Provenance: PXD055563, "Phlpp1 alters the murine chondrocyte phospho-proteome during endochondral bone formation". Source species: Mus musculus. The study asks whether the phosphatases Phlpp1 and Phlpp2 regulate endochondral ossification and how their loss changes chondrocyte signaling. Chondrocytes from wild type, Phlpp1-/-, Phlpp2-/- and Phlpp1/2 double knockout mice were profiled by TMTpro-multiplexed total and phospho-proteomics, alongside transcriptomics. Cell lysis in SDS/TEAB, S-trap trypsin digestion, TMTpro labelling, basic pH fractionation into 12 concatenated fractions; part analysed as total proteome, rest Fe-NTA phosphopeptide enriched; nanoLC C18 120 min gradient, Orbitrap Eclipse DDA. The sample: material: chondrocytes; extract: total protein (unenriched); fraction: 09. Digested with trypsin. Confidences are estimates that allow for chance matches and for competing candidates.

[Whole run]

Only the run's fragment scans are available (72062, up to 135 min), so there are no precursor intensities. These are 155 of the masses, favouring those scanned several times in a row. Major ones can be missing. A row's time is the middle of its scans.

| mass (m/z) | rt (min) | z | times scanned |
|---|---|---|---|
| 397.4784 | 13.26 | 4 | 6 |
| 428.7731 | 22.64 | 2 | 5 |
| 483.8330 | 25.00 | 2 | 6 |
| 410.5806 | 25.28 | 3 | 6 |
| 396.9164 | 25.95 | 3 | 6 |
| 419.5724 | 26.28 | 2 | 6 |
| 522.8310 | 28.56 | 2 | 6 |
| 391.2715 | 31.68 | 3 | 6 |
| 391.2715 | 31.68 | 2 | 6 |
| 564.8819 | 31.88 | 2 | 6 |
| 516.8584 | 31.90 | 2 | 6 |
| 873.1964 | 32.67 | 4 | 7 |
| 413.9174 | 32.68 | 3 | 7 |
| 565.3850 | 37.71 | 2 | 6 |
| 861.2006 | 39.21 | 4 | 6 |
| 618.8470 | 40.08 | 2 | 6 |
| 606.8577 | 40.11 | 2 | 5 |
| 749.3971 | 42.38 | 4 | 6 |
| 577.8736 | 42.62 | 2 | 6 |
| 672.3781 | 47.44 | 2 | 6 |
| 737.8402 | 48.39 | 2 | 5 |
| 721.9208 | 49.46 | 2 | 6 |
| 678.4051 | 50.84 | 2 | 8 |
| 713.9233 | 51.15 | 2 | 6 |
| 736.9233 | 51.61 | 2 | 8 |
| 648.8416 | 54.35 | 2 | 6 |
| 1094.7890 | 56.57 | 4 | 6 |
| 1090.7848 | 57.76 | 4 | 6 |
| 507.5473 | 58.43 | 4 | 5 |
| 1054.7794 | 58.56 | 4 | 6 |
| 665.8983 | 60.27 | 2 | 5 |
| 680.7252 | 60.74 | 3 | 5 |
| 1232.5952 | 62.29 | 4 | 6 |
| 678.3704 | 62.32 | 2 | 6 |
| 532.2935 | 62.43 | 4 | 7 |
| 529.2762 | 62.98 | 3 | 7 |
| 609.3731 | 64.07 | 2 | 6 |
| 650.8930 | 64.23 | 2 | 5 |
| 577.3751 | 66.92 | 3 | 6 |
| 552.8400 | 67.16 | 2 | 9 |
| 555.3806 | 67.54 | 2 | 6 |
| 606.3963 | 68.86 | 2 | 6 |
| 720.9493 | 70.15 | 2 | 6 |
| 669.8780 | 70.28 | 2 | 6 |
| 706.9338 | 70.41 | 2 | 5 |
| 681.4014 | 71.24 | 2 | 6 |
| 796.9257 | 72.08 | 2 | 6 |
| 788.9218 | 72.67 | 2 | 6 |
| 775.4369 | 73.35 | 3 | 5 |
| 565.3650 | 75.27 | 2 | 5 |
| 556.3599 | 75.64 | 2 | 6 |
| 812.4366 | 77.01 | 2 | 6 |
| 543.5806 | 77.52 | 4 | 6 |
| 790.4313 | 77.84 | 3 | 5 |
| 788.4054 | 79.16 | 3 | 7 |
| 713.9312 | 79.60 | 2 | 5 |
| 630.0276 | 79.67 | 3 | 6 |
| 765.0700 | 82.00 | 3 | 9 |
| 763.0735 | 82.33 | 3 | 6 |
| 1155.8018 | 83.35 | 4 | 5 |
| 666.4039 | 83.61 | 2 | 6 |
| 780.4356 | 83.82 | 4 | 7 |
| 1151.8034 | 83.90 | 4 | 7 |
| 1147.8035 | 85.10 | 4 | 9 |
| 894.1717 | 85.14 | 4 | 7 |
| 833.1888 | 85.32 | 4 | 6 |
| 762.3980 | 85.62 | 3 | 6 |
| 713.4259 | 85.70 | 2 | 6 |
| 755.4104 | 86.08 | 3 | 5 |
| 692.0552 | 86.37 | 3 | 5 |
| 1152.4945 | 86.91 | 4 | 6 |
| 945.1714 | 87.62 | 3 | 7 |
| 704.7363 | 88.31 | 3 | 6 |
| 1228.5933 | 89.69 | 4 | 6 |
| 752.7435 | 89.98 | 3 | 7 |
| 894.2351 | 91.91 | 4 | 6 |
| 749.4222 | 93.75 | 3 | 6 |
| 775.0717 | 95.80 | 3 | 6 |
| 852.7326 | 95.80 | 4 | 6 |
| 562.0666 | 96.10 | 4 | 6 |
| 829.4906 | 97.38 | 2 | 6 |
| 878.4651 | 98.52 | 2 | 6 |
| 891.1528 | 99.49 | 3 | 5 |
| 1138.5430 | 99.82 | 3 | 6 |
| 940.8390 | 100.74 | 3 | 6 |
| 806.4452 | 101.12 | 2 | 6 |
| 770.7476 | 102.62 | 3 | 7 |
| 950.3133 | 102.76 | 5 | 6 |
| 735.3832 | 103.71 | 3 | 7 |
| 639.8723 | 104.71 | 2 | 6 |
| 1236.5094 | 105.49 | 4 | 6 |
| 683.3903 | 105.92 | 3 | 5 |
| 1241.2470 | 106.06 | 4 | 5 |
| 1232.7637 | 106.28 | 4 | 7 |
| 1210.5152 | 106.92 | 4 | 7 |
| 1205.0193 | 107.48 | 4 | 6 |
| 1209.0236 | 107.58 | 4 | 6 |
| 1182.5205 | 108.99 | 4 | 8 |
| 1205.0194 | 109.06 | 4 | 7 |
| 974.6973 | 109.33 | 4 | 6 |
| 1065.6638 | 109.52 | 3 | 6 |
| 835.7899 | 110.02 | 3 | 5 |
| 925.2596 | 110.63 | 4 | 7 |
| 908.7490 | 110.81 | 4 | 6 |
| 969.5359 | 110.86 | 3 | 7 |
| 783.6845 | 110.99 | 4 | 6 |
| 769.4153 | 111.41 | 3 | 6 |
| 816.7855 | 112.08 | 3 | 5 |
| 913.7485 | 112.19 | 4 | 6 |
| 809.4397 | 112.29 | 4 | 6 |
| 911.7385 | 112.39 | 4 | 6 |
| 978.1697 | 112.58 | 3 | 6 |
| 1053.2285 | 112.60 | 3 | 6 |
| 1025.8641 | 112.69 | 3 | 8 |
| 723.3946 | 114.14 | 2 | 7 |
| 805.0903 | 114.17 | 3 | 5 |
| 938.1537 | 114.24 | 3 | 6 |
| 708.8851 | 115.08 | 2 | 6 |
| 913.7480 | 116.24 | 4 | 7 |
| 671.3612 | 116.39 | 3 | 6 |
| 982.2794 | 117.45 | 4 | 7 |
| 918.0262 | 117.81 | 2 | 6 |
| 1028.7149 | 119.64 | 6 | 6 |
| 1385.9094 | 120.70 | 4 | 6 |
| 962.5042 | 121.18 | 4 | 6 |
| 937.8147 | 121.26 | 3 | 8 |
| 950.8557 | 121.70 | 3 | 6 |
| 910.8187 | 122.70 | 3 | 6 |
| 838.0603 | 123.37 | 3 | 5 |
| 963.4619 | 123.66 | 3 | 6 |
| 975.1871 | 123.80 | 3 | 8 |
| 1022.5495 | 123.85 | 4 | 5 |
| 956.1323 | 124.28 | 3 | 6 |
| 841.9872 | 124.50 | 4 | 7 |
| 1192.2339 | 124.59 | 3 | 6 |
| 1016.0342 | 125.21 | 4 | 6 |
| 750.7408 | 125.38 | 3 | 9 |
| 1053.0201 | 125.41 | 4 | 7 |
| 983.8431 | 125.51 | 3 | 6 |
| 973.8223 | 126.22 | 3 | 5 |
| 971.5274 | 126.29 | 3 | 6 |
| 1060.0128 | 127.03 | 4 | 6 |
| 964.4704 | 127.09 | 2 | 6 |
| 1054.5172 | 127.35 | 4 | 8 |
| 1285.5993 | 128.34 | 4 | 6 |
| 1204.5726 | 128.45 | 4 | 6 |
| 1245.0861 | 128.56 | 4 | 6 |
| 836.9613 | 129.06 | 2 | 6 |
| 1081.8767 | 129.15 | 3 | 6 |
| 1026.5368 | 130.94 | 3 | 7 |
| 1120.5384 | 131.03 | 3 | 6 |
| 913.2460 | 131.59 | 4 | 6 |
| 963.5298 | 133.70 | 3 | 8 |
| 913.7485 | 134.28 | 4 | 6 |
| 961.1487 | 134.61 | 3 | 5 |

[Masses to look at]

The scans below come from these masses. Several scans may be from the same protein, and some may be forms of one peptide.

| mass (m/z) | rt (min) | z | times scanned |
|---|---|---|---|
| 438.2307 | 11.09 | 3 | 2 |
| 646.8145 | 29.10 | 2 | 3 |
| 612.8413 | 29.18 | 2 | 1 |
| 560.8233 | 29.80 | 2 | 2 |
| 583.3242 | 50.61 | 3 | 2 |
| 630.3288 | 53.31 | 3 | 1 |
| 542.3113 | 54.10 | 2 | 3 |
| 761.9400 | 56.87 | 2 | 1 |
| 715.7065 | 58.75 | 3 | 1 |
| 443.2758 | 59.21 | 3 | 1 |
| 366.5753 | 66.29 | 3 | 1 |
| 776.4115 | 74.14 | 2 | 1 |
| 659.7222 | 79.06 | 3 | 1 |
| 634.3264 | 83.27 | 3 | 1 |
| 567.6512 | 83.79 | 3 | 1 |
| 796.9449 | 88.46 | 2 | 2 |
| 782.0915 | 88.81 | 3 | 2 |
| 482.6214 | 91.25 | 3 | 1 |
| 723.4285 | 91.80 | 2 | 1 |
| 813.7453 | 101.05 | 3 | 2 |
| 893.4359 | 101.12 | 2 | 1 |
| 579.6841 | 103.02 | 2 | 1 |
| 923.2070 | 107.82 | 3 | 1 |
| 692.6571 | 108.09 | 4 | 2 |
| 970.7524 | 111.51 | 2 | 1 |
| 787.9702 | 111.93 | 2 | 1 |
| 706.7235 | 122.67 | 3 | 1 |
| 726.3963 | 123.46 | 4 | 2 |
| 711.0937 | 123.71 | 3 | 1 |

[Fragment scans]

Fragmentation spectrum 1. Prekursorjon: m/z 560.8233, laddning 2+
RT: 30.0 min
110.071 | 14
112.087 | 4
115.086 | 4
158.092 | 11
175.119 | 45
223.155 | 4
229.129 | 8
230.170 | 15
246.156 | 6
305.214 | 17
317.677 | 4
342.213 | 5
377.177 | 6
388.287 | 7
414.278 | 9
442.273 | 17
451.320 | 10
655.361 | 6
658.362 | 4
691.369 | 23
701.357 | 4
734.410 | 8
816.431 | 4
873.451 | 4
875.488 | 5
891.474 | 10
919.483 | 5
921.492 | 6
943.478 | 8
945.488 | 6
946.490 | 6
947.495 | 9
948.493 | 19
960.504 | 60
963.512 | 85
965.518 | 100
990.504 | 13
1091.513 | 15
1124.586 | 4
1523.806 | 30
Best candidate: [+304.2071]-GTGGGGALAR
Probability: 90%
Protein: Latent-transforming growth factor beta-binding protein 3 (Ltbp3, Q61810)
Fragment assignments: y_1 (175.12), b_6 (691.37), cleaved tag (305.21), y_1-NH3 (158.09), y_2-NH3 (229.13), y_2 (246.16), y_3-NH3 (342.21), b_8 (875.49), y_8 (658.36), immonium R-NH3 (112.09)

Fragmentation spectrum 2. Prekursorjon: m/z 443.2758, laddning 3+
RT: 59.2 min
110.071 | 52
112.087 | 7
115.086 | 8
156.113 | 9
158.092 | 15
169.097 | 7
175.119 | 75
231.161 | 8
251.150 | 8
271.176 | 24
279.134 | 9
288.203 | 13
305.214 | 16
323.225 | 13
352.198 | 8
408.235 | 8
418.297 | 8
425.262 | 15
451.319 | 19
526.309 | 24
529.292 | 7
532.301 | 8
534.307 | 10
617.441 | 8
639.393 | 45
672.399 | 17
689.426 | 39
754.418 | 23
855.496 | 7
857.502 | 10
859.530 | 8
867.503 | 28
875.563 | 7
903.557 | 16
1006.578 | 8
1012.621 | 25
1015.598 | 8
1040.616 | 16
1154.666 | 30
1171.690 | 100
Best candidate: [+304.2071]-RLDLTHLR
Probability: 99%
Protein: Rho guanine nucleotide exchange factor 1 (Arhgef1, Q61210)
Fragment assignments: y_1 (175.12), immonium H (110.07), y_5 (639.39), b_3 (689.43), y_7 (867.50), a_6 (1012.62), y_2-NH3 (271.18), y_4 (526.31), y_6 (754.42), b_3-NH3 (672.40), cleaved tag (305.21), b_5 (903.56), b_6 (1040.62), y_3 (425.26), y_1-NH3 (158.09), y_2 (288.20), y_3-NH3 (408.24), internal LTH (352.20), internal HL (251.15), b_1++ (231.16), immonium R-NH3 (112.09), a_5 (875.56)

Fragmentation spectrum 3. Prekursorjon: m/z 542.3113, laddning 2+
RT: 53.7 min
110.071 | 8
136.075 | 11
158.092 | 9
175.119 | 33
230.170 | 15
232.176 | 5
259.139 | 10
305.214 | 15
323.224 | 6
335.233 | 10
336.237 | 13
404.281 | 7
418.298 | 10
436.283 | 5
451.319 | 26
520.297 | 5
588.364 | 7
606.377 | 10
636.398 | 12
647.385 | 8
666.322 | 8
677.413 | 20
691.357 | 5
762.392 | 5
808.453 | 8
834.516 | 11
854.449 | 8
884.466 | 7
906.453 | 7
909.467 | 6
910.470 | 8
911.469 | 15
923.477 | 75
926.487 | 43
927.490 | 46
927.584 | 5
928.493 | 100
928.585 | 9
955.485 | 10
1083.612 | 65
Best candidate: [+304.2071]-LTSAMTR
Probability: 99%
Protein: Rho guanine nucleotide exchange factor 1 (Arhgef1, Q61210)
Fragment assignments: parent (1083.61), y_1 (175.12), b_4 (677.41), cleaved tag (305.21), y_2-NH3 (259.14), b_1 (418.30), b_3 (606.38), y_1-NH3 (158.09), b_5 (808.45), y_6 (666.32), b_3-H2O (588.36)

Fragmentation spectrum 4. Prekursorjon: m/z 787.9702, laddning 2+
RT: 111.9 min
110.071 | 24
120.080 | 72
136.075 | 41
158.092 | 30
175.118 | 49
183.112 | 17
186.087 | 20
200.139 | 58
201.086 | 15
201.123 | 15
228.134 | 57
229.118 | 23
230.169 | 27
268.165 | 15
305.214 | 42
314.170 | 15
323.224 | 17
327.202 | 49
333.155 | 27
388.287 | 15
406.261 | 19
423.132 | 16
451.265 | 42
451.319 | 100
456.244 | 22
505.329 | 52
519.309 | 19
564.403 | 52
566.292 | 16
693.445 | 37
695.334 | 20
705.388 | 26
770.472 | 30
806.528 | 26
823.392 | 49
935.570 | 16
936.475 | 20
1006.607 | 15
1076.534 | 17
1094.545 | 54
Best candidate: NLVELAELELK[+304.2071]
Probability: 99%
Protein: Sorting nexin-6 (Snx6, Q6P8X1)
Fragment assignments: y_1 (451.32), a_2 (200.14), b_2 (228.13), y_2 (564.40), b_3 (327.20), cleaved tag (305.21), y_3 (693.45), y_4 (806.53), b_4 (456.24), y_5 (935.57), y_6 (1006.61), internal ELA (314.17)

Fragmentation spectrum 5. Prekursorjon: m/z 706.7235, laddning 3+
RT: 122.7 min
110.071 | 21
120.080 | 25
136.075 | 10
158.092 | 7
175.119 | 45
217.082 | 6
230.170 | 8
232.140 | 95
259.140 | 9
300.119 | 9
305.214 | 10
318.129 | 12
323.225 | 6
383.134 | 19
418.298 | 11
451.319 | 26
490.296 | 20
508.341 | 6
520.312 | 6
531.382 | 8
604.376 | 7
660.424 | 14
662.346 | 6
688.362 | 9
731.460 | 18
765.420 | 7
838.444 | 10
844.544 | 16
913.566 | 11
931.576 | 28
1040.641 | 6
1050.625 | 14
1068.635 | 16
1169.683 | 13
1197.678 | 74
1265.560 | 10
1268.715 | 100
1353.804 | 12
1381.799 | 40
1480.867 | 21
Best candidate: [+304.2071]-LIEALSHEAIVLAAC[+47.9847]GR
Probability: 90%
Protein: Protein RCC2 (Rcc2, Q8BK67)
Fragment assignments: b_9 (1268.72), y_2 (232.14), b_8 (1197.68), y_1 (175.12), b_10 (1381.80), b_6 (931.58), immonium H (110.07), b_11 (1480.87), y_3 (383.13), b_4 (731.46), b_5 (844.54), b_7 (1068.64), b_3 (660.42), b_7-H2O (1050.63), a_8 (1169.68), a_10 (1353.80), b_6-H2O (913.57), b_1 (418.30), cleaved tag (305.21), b_2 (531.38), y_1-NH3 (158.09), a_7 (1040.64)

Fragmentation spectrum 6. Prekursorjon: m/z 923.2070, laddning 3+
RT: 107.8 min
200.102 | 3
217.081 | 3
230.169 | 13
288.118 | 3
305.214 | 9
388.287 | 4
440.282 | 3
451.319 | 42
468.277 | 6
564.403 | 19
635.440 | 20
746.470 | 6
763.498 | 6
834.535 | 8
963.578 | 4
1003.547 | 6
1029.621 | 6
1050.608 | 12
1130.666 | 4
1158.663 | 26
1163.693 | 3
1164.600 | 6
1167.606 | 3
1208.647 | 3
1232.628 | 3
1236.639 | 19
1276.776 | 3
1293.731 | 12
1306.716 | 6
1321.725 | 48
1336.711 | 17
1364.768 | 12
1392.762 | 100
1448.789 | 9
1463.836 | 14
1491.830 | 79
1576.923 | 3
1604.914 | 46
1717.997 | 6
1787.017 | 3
Best candidate: [+304.2071]-YK[+304.2071]EEYAVLISEAQAIK[+304.2071]
Probability: 99%
Protein: Cytoplasmic dynein 1 heavy chain 1 (Dync1h1, Q9JHU4)
Fragment assignments: b_6 (1392.76), b_7 (1491.83), b_5 (1321.73), b_8 (1604.91), y_1 (451.32), b_4 (1158.66), y_3 (635.44), y_2 (564.40), a_7 (1463.84), y_7 (1050.61), a_6 (1364.77), a_5 (1293.73), cleaved tag (305.21), y_5 (834.54), y_4 (763.50), b_3 (1029.62), b_1 (468.28), b_9 (1718.00), y_4-NH3 (746.47), a_4 (1130.67), y_6 (963.58), a_8 (1576.92), y_8 (1163.69), internal SE (217.08), b_10-H2O (1787.02), internal SEA (288.12), internal AQ (200.10), y_9 (1276.78), a_1 (440.28)

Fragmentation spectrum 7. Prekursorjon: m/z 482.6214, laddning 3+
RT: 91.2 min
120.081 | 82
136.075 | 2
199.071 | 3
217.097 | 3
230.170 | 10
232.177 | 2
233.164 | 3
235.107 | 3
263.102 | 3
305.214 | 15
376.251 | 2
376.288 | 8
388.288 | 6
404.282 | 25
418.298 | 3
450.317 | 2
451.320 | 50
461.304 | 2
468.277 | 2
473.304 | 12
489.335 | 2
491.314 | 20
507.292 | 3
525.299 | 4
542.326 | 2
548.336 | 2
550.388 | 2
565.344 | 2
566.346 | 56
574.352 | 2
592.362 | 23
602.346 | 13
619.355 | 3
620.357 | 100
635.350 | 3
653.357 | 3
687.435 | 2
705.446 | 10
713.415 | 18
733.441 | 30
Best candidate: [+304.2071]-VSELFDK[+304.2071]
Probability: 99%
Protein: Sorting nexin-6 (Snx6, Q6P8X1)
Fragment assignments: b_3 (620.36), immonium F (120.08), y_2 (566.35), y_1 (451.32), b_4 (733.44), b_1 (404.28), a_3 (592.36), b_2 (491.31), y_3 (713.42), cleaved tag (305.21), b_3-H2O (602.35), b_2-H2O (473.30), a_4 (705.45), a_1 (376.29), internal FD-CO (235.11), internal FD (263.10), y_2-H2O (548.34)

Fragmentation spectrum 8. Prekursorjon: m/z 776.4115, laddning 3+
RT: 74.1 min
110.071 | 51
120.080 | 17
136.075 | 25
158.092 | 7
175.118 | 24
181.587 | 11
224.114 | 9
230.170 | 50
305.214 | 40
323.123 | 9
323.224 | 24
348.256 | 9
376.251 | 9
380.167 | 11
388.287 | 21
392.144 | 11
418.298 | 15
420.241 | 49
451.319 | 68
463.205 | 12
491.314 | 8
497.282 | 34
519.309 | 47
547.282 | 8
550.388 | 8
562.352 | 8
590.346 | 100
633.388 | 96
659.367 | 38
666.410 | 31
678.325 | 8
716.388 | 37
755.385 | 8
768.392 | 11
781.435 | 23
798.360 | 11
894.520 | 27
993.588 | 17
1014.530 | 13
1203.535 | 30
Best candidate: [+304.2071]-DVAC[+47.9847]GANHTLVLDSQK[+304.2071]
Probability: 85%
Protein: Protein RCC2 (Rcc2, Q8BK67)
Fragment assignments: b_3 (590.35), y_1 (451.32), immonium H (110.07), b_1 (420.24), b_2 (519.31), cleaved tag (305.21), y_3 (666.41), b_9-H2O (1203.54), y_5 (894.52), y_4 (781.44), y_6 (993.59), internal GANH (380.17), b_5 (798.36), a_2 (491.31), a_3 (562.35)

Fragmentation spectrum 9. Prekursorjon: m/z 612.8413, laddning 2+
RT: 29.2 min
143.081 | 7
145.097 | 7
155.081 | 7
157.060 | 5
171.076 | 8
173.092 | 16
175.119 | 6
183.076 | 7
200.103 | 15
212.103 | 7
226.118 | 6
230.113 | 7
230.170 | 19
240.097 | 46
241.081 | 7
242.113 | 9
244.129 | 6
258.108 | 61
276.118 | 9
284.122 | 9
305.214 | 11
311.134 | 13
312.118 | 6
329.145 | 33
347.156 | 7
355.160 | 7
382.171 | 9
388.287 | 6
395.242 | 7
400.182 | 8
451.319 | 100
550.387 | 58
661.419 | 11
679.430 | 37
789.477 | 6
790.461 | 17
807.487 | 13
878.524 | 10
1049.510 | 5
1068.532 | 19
Best candidate: SSTAAQEVK[+304.2071]
Probability: 99%
Protein: Protein RCC2 (Rcc2, Q8BK67)
Fragment assignments: y_1 (451.32), b_3-H2O (258.11), y_2 (550.39), y_3 (679.43), b_4-H2O (329.15), y_4-NH3 (790.46), internal TA (173.09), internal AQ (200.10), y_4 (807.49), y_3-H2O (661.42), cleaved tag (305.21), y_5 (878.52), b_3 (276.12), b_5-H2O (400.18), internal TA-CO (145.10), internal TA-H2O (155.08), b_4 (347.16), internal AA (143.08), y_4-H2O++ (395.24), internal TAA (244.13), internal TAA-H2O (226.12), y_4-H2O (789.48), b_2-H2O (157.06)

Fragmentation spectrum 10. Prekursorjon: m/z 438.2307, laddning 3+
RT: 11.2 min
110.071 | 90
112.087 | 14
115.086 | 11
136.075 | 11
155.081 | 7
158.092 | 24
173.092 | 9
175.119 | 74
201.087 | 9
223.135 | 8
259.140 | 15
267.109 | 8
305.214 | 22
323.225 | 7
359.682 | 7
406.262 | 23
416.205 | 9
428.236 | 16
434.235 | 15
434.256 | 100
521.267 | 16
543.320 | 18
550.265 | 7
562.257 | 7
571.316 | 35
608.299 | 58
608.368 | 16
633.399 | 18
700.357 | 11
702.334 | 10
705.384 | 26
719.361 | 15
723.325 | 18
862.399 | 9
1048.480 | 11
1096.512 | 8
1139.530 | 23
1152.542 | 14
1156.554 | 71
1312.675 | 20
Best candidate: [+304.2071]-ERN[+0.9840]SSGTTR
Probability: 99%
Protein: Protein DEK (Dek, Q7TNV0)
Fragment assignments: b_1 (434.26), y_1 (175.12), y_6 (608.30), b_3 (705.38), y_1-NH3 (158.09), a_1 (406.26), cleaved tag (305.21), parent (1312.68), y_7 (723.33), y_5 (521.27), y_4 (434.24), y_2-NH3 (259.14), immonium R-NH3 (112.09), y_8-NH3 (862.40)

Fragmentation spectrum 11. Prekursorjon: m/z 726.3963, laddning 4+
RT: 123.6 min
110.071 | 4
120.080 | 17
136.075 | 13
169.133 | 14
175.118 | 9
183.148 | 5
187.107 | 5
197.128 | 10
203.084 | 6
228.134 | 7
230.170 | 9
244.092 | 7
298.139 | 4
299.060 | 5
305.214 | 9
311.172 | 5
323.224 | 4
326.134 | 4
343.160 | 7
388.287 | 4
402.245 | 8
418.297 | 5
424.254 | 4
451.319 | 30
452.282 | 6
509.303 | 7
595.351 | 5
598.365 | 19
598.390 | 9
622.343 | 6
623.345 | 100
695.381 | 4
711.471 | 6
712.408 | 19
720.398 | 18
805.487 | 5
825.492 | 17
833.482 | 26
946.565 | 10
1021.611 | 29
Best candidate: [+304.2071]-FGNPLLVQDVESYDPVLNPVLNR
Probability: 99%
Protein: Cytoplasmic dynein 1 heavy chain 1 (Dync1h1, Q9JHU4)
Fragment assignments: b_3 (623.35), y_9 (1021.61), b_5 (833.48), y_5 (598.37), y_6 (712.41), b_4 (720.40), y_7 (825.49), immonium F (120.08), internal PV-CO (169.13), immonium Y (136.08), internal PV (197.13), b_6 (946.57), cleaved tag (305.21), y_1 (175.12), y_3 (402.25), internal VQD (343.16), b_2 (509.30), internal QD (244.09), internal VQ (228.13), b_1 (452.28), internal NPV (311.17), a_5 (805.49), a_3 (595.35), internal PVLN (424.25), y_6-NH3 (695.38)

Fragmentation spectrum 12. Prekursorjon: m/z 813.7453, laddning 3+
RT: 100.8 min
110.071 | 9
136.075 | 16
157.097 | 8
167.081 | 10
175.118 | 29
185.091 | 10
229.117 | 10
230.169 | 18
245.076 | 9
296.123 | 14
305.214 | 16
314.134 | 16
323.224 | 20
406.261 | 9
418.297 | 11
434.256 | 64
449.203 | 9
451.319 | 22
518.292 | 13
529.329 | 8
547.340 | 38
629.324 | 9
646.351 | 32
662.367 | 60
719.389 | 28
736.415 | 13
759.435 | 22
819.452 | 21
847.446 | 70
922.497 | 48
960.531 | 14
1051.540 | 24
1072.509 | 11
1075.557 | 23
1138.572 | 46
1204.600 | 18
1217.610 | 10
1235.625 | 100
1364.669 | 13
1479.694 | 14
Best candidate: [+304.2071]-ELDGQLDEPSEYIQTLER
Probability: 99%
Protein: Nuclear pore complex protein Nup98-Nup96 (Nup98, Q6PFD9)
Fragment assignments: y_10 (1235.63), b_5 (847.45), b_1 (434.26), b_3 (662.37), y_7 (922.50), y_9 (1138.57), b_2 (547.34), y_5 (646.35), y_1 (175.12), b_4 (719.39), y_8 (1051.54), b_7 (1075.56), y_6 (759.44), a_5 (819.45), b_8 (1204.60), immonium Y (136.08), cleaved tag (305.21), internal EPS (314.13), b_6 (960.53), internal EPS-H2O (296.12), y_12 (1479.69), y_4 (518.29), y_11 (1364.67), internal PS-H2O (167.08), internal LD (229.12), internal PS (185.09), y_10-H2O (1217.61), a_1 (406.26), internal DE (245.08), y_5-NH3 (629.32), internal PS-CO (157.10), b_2-H2O (529.33)

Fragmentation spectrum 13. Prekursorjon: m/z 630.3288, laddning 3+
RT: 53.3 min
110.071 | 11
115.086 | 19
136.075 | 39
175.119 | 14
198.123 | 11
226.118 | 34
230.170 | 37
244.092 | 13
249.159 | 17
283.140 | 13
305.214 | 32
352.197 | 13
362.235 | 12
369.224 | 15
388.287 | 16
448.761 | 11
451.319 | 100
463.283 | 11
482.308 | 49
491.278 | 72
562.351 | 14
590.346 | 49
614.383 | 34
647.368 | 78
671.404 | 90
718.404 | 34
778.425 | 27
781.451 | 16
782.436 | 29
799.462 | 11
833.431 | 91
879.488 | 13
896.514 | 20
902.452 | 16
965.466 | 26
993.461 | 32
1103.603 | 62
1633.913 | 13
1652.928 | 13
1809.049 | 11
Best candidate: [+304.2071]-GEVGADC[+57.0215]PQGYK[+304.2071]
Probability: 99%
Protein: Latent-transforming growth factor beta-binding protein 3 (Ltbp3, Q61810)
Fragment assignments: y_1 (451.32), b_6 (833.43), y_3 (671.40), b_4 (647.37), b_2 (491.28), b_3 (590.35), immonium Y (136.08), internal PQ (226.12), y_2 (614.38), b_5 (718.40), cleaved tag (305.21), b_7 (993.46), y_4-NH3 (782.44), a_7 (965.47), y_5 (896.51), y_4-H2O (781.45), a_3 (562.35), internal PQG (283.14), y_5-NH3 (879.49), internal GAD (244.09), b_1 (362.24), y_5++ (448.76), internal PQ-CO (198.12), y_4 (799.46), a_2 (463.28)

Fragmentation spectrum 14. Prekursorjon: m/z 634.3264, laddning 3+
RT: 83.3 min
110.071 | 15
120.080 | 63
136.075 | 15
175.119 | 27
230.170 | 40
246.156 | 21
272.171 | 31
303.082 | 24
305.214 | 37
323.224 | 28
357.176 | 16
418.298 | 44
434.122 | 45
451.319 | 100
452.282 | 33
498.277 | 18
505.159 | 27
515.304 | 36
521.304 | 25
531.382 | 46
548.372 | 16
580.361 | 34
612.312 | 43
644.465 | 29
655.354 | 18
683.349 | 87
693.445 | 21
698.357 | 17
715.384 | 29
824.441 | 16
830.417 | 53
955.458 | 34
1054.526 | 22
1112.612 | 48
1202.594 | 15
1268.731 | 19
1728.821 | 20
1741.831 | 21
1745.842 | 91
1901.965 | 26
Best candidate: [+304.2071]-FC[+57.0215]AFVQEAESRPR
Probability: 99%
Protein: Rho guanine nucleotide exchange factor 1 (Arhgef1, Q61210)
Fragment assignments: b_3 (683.35), immonium F (120.08), b_4 (830.42), b_2 (612.31), cleaved tag (305.21), y_4 (515.30), y_8-NH3 (955.46), b_1 (452.28), y_2 (272.17), y_6 (715.38), y_1 (175.12), y_9-NH3 (1054.53), a_3 (655.35), y_4-NH3 (498.28), y_6-NH3 (698.36), internal VQE (357.18)

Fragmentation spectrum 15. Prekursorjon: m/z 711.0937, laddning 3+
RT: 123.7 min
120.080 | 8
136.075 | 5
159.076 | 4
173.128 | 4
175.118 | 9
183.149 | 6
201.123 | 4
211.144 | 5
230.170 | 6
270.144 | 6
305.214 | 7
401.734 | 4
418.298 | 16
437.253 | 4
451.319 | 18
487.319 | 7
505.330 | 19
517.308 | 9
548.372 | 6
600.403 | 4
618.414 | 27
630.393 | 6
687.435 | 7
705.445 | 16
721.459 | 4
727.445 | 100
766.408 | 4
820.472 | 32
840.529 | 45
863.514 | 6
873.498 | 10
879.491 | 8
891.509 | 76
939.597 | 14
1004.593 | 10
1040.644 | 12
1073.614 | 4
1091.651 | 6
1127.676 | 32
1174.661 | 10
Best candidate: [+304.2071]-LSLSN[+0.9840]AISTVLPLTQLR
Probability: 99%
Protein: Cytoplasmic dynein 1 heavy chain 1 (Dync1h1, Q9JHU4)
Fragment assignments: y_6 (727.45), b_6 (891.51), y_7 (840.53), b_5 (820.47), y_10 (1127.68), b_3 (618.41), b_2 (505.33), b_1 (418.30), b_4 (705.45), y_8 (939.60), y_9 (1040.64), b_7 (1004.59), b_9-H2O (1174.66), b_6-H2O (873.50), y_4 (517.31), y_1 (175.12), cleaved tag (305.21), b_4-H2O (687.44), b_2-H2O (487.32), a_6 (863.51), internal LP-CO (183.15), y_5 (630.39), internal LP (211.14), b_8-H2O (1073.61), internal SL (201.12), internal SL-CO (173.13), b_3-H2O (600.40)

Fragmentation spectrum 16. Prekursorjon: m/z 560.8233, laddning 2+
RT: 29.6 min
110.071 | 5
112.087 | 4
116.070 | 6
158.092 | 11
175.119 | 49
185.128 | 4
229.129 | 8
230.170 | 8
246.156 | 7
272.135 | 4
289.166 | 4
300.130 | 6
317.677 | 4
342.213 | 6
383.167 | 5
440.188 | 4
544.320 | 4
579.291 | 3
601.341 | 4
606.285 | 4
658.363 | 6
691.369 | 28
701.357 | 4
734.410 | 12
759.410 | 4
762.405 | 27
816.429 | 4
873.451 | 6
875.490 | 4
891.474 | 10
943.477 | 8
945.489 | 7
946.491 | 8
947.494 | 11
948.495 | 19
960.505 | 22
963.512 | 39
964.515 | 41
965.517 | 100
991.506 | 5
The same precursor as scan 1 and at about the same time. Recurring here: scan 1's b_6, b_8, y_1, y_2 and y_8.
Best candidate: [+304.2071]-GTGGGGALAR
Probability: 99%
Protein: Latent-transforming growth factor beta-binding protein 3 (Ltbp3, Q61810)
Fragment assignments: y_1 (175.12), b_6 (691.37), b_7 (762.41), a_7 (734.41), y_1-NH3 (158.09), y_2-NH3 (229.13), y_2 (246.16), y_8 (658.36), y_3-NH3 (342.21), immonium R-NH3 (112.09), y_9 (759.41), y_7 (601.34), y_6 (544.32), b_8 (875.49)

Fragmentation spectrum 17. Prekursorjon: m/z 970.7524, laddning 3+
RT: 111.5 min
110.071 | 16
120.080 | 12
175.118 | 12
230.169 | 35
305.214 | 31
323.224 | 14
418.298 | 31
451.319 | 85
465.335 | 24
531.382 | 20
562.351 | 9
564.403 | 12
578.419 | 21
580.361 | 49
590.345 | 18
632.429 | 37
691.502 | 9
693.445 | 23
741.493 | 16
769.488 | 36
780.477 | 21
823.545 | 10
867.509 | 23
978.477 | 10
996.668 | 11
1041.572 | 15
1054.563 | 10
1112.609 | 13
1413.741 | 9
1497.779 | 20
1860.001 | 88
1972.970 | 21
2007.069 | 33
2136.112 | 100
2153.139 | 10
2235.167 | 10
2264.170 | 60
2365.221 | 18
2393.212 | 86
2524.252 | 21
Best candidate: no reliable match

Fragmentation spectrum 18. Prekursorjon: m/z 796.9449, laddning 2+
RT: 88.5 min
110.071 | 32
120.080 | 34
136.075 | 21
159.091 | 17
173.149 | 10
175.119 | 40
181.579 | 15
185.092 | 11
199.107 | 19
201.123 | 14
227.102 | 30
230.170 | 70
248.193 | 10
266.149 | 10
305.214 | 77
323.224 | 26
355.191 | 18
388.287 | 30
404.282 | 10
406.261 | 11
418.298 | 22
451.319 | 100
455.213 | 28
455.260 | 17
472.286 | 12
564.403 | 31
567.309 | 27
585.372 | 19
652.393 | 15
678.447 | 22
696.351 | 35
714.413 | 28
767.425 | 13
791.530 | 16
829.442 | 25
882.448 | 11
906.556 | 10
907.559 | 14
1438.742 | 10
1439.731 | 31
Best candidate: no reliable match

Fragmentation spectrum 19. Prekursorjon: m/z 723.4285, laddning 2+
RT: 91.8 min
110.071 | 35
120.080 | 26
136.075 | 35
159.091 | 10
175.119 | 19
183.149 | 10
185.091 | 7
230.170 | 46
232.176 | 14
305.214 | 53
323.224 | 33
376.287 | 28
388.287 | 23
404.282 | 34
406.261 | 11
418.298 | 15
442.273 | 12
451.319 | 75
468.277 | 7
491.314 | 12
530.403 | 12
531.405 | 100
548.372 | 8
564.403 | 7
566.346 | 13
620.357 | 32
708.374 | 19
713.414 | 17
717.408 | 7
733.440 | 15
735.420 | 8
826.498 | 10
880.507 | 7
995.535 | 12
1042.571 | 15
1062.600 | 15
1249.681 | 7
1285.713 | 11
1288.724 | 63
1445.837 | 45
Same neutral mass as scan 7, in a different charge state. Shared peaks include that scan's b_1, b_2, b_3, b_4, y_1, y_2 and y_3.
Best candidate: [+304.2071]-VSELFDK[+304.2071]
Probability: 99%
Protein: Sorting nexin-6 (Snx6, Q6P8X1)
Fragment assignments: y_1 (451.32), cleaved tag (305.21), b_1 (404.28), b_3 (620.36), a_1 (376.29), immonium F (120.08), y_3 (713.41), y_6 (1042.57), b_4 (733.44), y_2 (566.35), b_6 (995.54), b_2 (491.31), y_4 (826.50), b_5 (880.51)

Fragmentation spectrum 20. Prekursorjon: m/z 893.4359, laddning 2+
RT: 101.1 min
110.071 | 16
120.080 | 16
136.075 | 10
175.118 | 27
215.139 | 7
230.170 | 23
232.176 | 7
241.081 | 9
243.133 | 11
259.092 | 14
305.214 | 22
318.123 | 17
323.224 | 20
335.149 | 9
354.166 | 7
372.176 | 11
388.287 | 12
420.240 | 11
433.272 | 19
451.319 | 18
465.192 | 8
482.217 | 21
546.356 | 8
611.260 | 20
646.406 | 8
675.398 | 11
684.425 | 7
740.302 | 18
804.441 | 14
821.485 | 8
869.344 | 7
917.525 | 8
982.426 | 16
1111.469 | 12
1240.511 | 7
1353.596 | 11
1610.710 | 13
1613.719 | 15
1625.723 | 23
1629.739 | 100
Best candidate: [+304.2071]-QLEELEEEFC[+57.0215]R
Probability: 99%
Protein: Rho guanine nucleotide exchange factor 1 (Arhgef1, Q61210)
Fragment assignments: y_1 (175.12), cleaved tag (305.21), y_3 (482.22), y_4 (611.26), b_1 (433.27), y_5 (740.30), y_2-NH3 (318.12), y_7 (982.43), immonium F (120.08), internal EE (259.09), b_4 (804.44), y_8 (1111.47), internal LE (243.13), y_10 (1353.60), internal LEE (372.18), b_3 (675.40), y_2 (335.15), internal EE-H2O (241.08), b_2 (546.36), y_3-NH3 (465.19), b_5 (917.53), y_9 (1240.51), y_6 (869.34), internal LEE-H2O (354.17), internal LE-CO (215.14)

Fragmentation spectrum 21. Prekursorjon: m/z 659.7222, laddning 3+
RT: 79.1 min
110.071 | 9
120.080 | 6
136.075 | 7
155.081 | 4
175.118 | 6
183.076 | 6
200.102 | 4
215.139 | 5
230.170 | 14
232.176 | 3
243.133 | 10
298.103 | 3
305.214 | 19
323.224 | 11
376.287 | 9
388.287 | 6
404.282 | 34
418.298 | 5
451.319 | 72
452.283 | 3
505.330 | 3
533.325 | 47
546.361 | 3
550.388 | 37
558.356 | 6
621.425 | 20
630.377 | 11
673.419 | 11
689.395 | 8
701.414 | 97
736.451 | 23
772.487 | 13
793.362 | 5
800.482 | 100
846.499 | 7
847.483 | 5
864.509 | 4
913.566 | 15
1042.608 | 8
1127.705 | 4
Best candidate: [+304.2071]-VEPAVIEAQN[+0.9840]AVK[+304.2071]
Probability: 99%
Protein: Cytoplasmic dynein 1 heavy chain 1 (Dync1h1, Q9JHU4)
Fragment assignments: b_5 (800.48), b_4 (701.41), y_1 (451.32), b_2 (533.33), y_2 (550.39), b_1 (404.28), y_4 (736.45), y_3 (621.43), cleaved tag (305.21), b_6 (913.57), a_5 (772.49), a_4 (673.42), b_3 (630.38), internal IE (243.13), a_1 (376.29), b_7 (1042.61), y_5-NH3 (847.48), internal IE-CO (215.14), y_5 (864.51), internal AQ (200.10), a_2 (505.33)

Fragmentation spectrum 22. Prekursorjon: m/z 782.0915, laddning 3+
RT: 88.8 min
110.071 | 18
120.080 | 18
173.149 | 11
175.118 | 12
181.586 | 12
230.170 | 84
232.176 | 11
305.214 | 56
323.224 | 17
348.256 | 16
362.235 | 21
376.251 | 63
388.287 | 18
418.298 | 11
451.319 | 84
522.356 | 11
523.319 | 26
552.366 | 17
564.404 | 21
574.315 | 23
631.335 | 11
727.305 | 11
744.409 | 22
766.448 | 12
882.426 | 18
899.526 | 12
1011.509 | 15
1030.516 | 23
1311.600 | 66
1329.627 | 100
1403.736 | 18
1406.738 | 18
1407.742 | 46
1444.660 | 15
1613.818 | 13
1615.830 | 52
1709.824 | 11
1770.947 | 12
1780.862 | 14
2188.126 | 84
Best candidate: [+304.2071]-GPDGLTALEATDNQAIK[+304.2071] plus a sodium ion in place of a proton (+21.982 Da), site not determined
Probability: 40%
Protein: Myotrophin (Mtpn, P62774), if the peptide is right
Fragment assignments: y_1 (451.32), cleaved tag (305.21), b_3 (574.32), b_1 (362.24), y_2 (564.40), b_15 (1780.86), y_14 (1770.95), b_14 (1709.82), b_4 (631.34)

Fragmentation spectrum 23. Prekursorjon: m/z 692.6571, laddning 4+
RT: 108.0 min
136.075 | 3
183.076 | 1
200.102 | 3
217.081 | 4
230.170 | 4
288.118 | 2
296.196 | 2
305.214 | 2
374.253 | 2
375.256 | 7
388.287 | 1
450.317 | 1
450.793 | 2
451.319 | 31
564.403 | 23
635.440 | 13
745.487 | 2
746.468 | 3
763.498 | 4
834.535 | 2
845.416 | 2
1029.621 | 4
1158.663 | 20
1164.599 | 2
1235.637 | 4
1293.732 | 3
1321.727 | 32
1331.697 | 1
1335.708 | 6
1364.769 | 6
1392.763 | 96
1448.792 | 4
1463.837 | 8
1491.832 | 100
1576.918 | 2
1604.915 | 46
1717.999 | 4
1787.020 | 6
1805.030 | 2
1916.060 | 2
The same neutral mass as scan 6, at another charge and at about the same time. The peaks in common include scan 6's b_7, b_8, b_9, y_1, y_2, y_3, y_4 and y_5.
Best candidate: [+304.2071]-YK[+304.2071]EEYAVLISEAQAIK[+304.2071]
Probability: 99%
Protein: Cytoplasmic dynein 1 heavy chain 1 (Dync1h1, Q9JHU4)
Fragment assignments: b_7 (1491.83), b_6 (1392.76), b_8 (1604.92), b_5 (1321.73), y_1 (451.32), y_2 (564.40), b_4 (1158.66), y_3 (635.44), a_7 (1463.84), b_10-H2O (1787.02), a_6 (1364.77), b_9 (1718.00), y_4 (763.50), b_3 (1029.62), internal SE (217.08), a_5 (1293.73), y_4-NH3 (746.47), internal AQ (200.10), immonium Y (136.08), y_4-H2O (745.49), a_8 (1576.92), b_10 (1805.03), y_5 (834.54), cleaved tag (305.21), b_2++ (450.79), internal SEA (288.12), b_11-H2O (1916.06)

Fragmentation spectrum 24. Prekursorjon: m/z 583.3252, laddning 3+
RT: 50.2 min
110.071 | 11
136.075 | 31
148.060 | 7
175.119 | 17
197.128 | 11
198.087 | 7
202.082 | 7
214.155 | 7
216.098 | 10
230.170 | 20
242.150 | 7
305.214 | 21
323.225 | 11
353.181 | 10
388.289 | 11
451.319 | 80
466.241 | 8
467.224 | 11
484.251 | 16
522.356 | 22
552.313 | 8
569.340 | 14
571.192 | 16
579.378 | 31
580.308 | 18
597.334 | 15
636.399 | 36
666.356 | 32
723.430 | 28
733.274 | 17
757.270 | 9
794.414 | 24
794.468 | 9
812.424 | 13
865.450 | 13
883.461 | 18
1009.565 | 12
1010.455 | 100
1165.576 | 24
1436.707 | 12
Best candidate: QLQNISQAAASGGAK[+304.2071]
Probability: 99%
Protein: Cytoplasmic dynein 1 heavy chain 1 (Dync1h1, Q9JHU4)
Fragment assignments: y_1 (451.32), y_4 (636.40), b_6-H2O (666.36), y_3 (579.38), y_5 (723.43), b_7-H2O (794.41), y_2 (522.36), cleaved tag (305.21), b_8 (883.46), b_5-NH3 (580.31), b_4 (484.25), b_5 (597.33), a_5 (569.34), b_8-H2O (865.45), b_7 (812.42), b_4-NH3 (467.22), b_3-NH3 (353.18), internal SQ (216.10), y_6 (794.47), b_4-H2O (466.24), internal SQ-H2O (198.09), internal SGG (202.08), a_2 (214.16), b_2 (242.15)

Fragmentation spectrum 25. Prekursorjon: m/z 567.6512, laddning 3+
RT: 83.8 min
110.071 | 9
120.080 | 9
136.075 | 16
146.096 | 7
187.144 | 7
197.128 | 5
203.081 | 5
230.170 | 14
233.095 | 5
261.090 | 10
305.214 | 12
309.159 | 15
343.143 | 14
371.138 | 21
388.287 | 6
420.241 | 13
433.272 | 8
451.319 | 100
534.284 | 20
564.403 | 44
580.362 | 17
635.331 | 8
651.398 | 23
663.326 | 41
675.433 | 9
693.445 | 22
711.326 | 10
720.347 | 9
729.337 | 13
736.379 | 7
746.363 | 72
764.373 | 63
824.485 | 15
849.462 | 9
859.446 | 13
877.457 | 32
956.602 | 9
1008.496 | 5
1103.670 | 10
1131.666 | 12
Best candidate: [+304.2071]-DNETLMELK[+304.2071]
Probability: 99%
Protein: Tropomodulin-3 (Tmod3, Q9JHJ0)
Fragment assignments: y_1 (451.32), b_4-H2O (746.36), b_4 (764.37), y_2 (564.40), b_3 (663.33), b_5 (877.46), y_3 (693.45), b_2 (534.28), y_4 (824.49), b_1 (420.24), b_5-H2O (859.45), cleaved tag (305.21), internal ME (261.09), y_3-H2O (675.43), a_5 (849.46), a_3 (635.33), a_4 (736.38), internal ME-CO (233.10), b_6 (1008.50)

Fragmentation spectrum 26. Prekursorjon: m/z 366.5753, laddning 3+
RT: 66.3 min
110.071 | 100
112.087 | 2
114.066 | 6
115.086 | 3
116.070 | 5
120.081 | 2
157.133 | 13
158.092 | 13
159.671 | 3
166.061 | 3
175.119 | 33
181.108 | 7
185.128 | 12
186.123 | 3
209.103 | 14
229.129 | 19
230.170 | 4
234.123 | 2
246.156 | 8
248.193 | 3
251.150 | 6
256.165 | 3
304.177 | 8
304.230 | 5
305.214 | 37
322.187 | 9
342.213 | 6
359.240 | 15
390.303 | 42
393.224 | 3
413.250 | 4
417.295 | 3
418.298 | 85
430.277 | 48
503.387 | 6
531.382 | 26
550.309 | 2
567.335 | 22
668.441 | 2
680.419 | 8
Best candidate: [+304.2071]-LLHALAR
Probability: 99%
Protein: Transportin-3 (Tnpo3, Q6P2B1)
Fragment assignments: immonium H (110.07), b_1 (418.30), y_4 (430.28), a_1 (390.30), cleaved tag (305.21), y_1 (175.12), b_2 (531.38), y_5 (567.34), y_2-NH3 (229.13), y_3 (359.24), internal HA (209.10), y_1-NH3 (158.09), internal AL-CO (157.13), internal AL (185.13), internal LHA (322.19), y_6 (680.42), y_2 (246.16), internal HA-CO (181.11), internal LH (251.15), a_2 (503.39), y_3-NH3 (342.21), y_4-NH3 (413.25), internal HALA (393.22), internal ALA (256.17), y_5-NH3 (550.31), b_3 (668.44), immonium R-NH3 (112.09)

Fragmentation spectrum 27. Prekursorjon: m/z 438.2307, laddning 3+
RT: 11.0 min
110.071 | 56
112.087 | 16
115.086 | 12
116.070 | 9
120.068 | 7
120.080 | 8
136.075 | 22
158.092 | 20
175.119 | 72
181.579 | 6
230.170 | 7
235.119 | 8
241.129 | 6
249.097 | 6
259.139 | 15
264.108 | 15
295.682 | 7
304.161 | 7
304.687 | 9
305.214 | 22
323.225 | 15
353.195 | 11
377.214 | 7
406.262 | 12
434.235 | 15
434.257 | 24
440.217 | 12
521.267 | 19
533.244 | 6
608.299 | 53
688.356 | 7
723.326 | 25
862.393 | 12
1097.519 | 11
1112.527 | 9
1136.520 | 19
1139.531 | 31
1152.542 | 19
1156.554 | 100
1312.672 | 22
The same precursor as scan 10 and at about the same time. Recurring here: scan 10's b_1, y_1, y_4, y_5, y_6 and y_7.
Best candidate: [+304.2071]-ERN[+0.9840]SSGTTR
Probability: 99%
Protein: Protein DEK (Dek, Q7TNV0)
Fragment assignments: y_1 (175.12), y_6 (608.30), y_7 (723.33), b_1 (434.26), cleaved tag (305.21), parent (1312.67), y_1-NH3 (158.09), y_5 (521.27), immonium R-NH3 (112.09), y_4 (434.24), y_2-NH3 (259.14), a_1 (406.26), y_8-NH3 (862.39), y_8++ (440.22), b_3++ (353.20), b_3-NH3 (688.36), y_3 (377.21), b_2++ (295.68)

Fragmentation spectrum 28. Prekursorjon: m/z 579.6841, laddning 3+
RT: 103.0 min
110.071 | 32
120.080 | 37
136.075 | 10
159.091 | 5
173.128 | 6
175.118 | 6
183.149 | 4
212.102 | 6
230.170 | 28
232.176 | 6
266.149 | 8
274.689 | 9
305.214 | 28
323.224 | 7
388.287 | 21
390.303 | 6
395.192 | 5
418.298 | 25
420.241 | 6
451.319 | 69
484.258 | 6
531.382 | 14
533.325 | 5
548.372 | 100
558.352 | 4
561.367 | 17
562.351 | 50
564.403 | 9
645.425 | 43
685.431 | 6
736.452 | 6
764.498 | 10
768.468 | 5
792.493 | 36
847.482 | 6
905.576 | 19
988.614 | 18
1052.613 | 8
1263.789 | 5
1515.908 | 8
Best candidate: [+304.2071]-ILNFLM[+15.9949]HPK[+304.2071]
Probability: 99%
Protein: Protein DEK (Dek, Q7TNV0)
Fragment assignments: y_2 (548.37), y_1 (451.32), b_3 (645.43), immonium F (120.08), b_4 (792.49), immonium H (110.07), cleaved tag (305.21), b_1 (418.30), b_5 (905.58), b_6-CH4SO (988.61), b_2 (531.38), a_4 (764.50), y_2++ (274.69), b_6 (1052.61), a_1 (390.30), y_3 (685.43), y_4-CH4SO (768.47), parent-CH4SO+++ (558.35)

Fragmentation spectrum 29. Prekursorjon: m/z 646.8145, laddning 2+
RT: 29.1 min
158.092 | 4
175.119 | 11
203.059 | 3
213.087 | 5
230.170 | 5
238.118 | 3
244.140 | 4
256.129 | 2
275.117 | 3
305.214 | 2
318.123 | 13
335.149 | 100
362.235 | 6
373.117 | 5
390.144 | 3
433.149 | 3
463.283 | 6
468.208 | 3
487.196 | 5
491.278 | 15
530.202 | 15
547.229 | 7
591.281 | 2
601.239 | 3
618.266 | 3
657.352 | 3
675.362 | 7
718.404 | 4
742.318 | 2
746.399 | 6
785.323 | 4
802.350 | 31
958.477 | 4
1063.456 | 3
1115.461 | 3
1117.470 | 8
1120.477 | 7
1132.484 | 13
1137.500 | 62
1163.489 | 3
Best candidate: [+304.2071]-GEPSAPDC[+57.0215]R
Probability: 99%
Protein: Rho guanine nucleotide exchange factor 1 (Arhgef1, Q61210)
Fragment assignments: y_2 (335.15), y_7 (802.35), b_2 (491.28), y_4-NH3 (530.20), y_2-NH3 (318.12), y_1 (175.12), b_4 (675.36), y_4 (547.23), a_2 (463.28), b_1 (362.24), b_5 (746.40), internal PDC[+57.0215] (373.12), internal PD (213.09), a_5 (718.40), b_7 (958.48), y_7-NH3 (785.32), y_1-NH3 (158.09), y_3-NH3 (433.15), y_5 (618.27), b_4-H2O (657.35), internal PSA-H2O (238.12), internal PSAPD (468.21), y_5-NH3 (601.24), cleaved tag (305.21), internal PSA (256.13)

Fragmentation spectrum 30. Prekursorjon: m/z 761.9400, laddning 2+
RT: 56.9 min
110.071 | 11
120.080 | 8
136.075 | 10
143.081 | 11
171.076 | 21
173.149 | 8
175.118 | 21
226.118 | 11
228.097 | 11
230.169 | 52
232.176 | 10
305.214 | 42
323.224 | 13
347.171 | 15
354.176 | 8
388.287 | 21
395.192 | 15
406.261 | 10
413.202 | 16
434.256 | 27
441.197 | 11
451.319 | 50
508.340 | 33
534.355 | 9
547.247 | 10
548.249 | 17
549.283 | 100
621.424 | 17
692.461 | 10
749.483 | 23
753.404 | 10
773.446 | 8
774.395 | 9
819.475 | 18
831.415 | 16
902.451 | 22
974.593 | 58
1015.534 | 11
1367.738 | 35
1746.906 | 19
Best candidate: [+304.2071]-EDPQGALGK[+304.2071]
Probability: 99%
Protein: Epiplakin (Eppk1, Q8R0W0)
Fragment assignments: b_2 (549.28), y_7 (974.59), y_1 (451.32), cleaved tag (305.21), y_2 (508.34), b_1 (434.26), y_5 (749.48), b_6 (902.45), y_3 (621.42), b_5 (831.42), b_7 (1015.53), internal PQ (226.12), a_1 (406.26), y_4 (692.46), b_4 (774.40), internal PQGA (354.18)

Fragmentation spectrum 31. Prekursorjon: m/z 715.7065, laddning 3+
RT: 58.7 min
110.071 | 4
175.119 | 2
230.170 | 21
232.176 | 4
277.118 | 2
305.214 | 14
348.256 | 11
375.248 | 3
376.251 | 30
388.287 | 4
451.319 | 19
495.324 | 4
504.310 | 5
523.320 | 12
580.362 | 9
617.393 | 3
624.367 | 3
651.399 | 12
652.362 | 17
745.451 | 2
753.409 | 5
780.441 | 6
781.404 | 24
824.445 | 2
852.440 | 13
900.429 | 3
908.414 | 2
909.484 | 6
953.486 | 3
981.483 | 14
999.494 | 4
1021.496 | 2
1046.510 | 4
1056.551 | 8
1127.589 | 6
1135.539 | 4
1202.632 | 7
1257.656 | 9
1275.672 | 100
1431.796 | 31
Best candidate: [+304.2071]-AQLQQHNLEMVGESTR
Probability: 99%
Protein: Upstream stimulatory factor 2 (Usf2, Q64705)
Fragment assignments: b_1 (376.25), cleaved tag (305.21), a_1 (348.26), b_2 (504.31), y_10 (1135.54), immonium H (110.07), b_3 (617.39), y_9 (1021.50), y_8 (908.41), y_1 (175.12), b_4 (745.45)
Another precursor seems to contribute: [+304.2071]-AFEEAEK[+304.2071] (2+, m/z 716.40): y_1 (451.32), b_2 (523.32), y_2 (580.36), y_3 (651.40), b_3 (652.36), y_4 (780.44), b_4 (781.40), b_5 (852.44), y_5 (909.48), b_6 (981.48), y_6 (1056.55)

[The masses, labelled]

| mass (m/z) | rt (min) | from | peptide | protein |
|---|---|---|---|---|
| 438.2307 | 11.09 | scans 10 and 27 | [+304.2071]-ERN[+0.9840]SSGTTR | Dek |
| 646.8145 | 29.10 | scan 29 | [+304.2071]-GEPSAPDC[+57.0215]R | Arhgef1 |
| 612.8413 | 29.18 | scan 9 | SSTAAQEVK[+304.2071] | Rcc2 |
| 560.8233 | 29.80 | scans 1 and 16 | [+304.2071]-GTGGGGALAR | Ltbp3 |
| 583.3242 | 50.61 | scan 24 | QLQNISQAAASGGAK[+304.2071] | Dync1h1 |
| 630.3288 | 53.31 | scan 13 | [+304.2071]-GEVGADC[+57.0215]PQGYK[+304.2071] | Ltbp3 |
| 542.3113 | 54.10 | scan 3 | [+304.2071]-LTSAMTR | Arhgef1 |
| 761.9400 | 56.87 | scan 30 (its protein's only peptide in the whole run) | [+304.2071]-EDPQGALGK[+304.2071] | Eppk1 (rests on one peptide) |
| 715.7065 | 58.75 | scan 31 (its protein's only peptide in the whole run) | [+304.2071]-AQLQQHNLEMVGESTR | Usf2 (rests on one peptide) |
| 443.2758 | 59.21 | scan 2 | [+304.2071]-RLDLTHLR | Arhgef1 |
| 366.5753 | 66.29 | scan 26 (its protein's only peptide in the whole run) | [+304.2071]-LLHALAR | Tnpo3 (rests on one peptide) |
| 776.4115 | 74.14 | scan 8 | [+304.2071]-DVAC[+47.9847]GANHTLVLDSQK[+304.2071] | Rcc2 |
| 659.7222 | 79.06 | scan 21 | [+304.2071]-VEPAVIEAQN[+0.9840]AVK[+304.2071] | Dync1h1 |
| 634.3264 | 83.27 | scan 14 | [+304.2071]-FC[+57.0215]AFVQEAESRPR | Arhgef1 |
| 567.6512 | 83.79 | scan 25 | [+304.2071]-DNETLMELK[+304.2071] | Tmod3 |
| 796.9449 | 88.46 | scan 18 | no label | - |
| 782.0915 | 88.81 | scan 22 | [+304.2071]-GPDGLTALEATDNQAIK[+304.2071] and a sodium ion in place of a proton (+21.982 Da), position not fixed by the fragments (only a guess) | Mtpn, if the peptide is right |
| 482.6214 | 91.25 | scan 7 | [+304.2071]-VSELFDK[+304.2071] | Snx6 |
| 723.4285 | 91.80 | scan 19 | [+304.2071]-VSELFDK[+304.2071] | Snx6 |
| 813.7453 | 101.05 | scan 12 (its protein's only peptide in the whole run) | [+304.2071]-ELDGQLDEPSEYIQTLER | Nup98 (rests on one peptide) |
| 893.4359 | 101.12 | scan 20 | [+304.2071]-QLEELEEEFC[+57.0215]R | Arhgef1 |
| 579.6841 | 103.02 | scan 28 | [+304.2071]-ILNFLM[+15.9949]HPK[+304.2071] | Dek |
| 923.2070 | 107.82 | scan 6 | [+304.2071]-YK[+304.2071]EEYAVLISEAQAIK[+304.2071] | Dync1h1 |
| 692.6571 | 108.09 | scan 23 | [+304.2071]-YK[+304.2071]EEYAVLISEAQAIK[+304.2071] | Dync1h1 |
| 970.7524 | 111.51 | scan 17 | no label | - |
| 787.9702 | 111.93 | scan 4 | NLVELAELELK[+304.2071] | Snx6 |
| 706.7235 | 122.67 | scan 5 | [+304.2071]-LIEALSHEAIVLAAC[+47.9847]GR | Rcc2 |
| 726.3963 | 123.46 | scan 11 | [+304.2071]-FGNPLLVQDVESYDPVLNPVLNR | Dync1h1 |
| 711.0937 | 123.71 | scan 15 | [+304.2071]-LSLSN[+0.9840]AISTVLPLTQLR | Dync1h1 |

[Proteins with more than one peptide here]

- Scans 1, 13 and 16: 2 peptides of Latent-transforming growth factor beta-binding protein 3 (Ltbp3, Q61810). These scans cover residues 47-56 and 332-343 of its 1253 residues.
- Scans 2, 3, 14, 20 and 29: 5 peptides of Rho guanine nucleotide exchange factor 1 (Arhgef1, Q61210). These scans cover residues 275-283, 535-547, 620-627, 709-715 and 882-892 of its 920 residues.
- Scans 4, 7 and 19: 2 peptides of Sorting nexin-6 (Snx6, Q6P8X1). These scans cover residues 270-276 and 376-386 of its 406 residues.
- Scans 5, 8 and 9: 3 peptides of Protein RCC2 (Rcc2, Q8BK67). These scans cover residues 193-209, 332-347 and 469-477 of its 520 residues.
- Scans 6, 11, 15, 21, 23 and 24: 5 peptides of Cytoplasmic dynein 1 heavy chain 1 (Dync1h1, Q9JHU4). These scans cover residues 3283-3295, 3445-3460, 3627-3649, 4486-4500 and 4573-4589 of its 4644 residues.
- Scans 10, 27 and 28: 2 peptides of Protein DEK (Dek, Q7TNV0). These scans cover residues 183-191 and 211-219 of its 380 residues.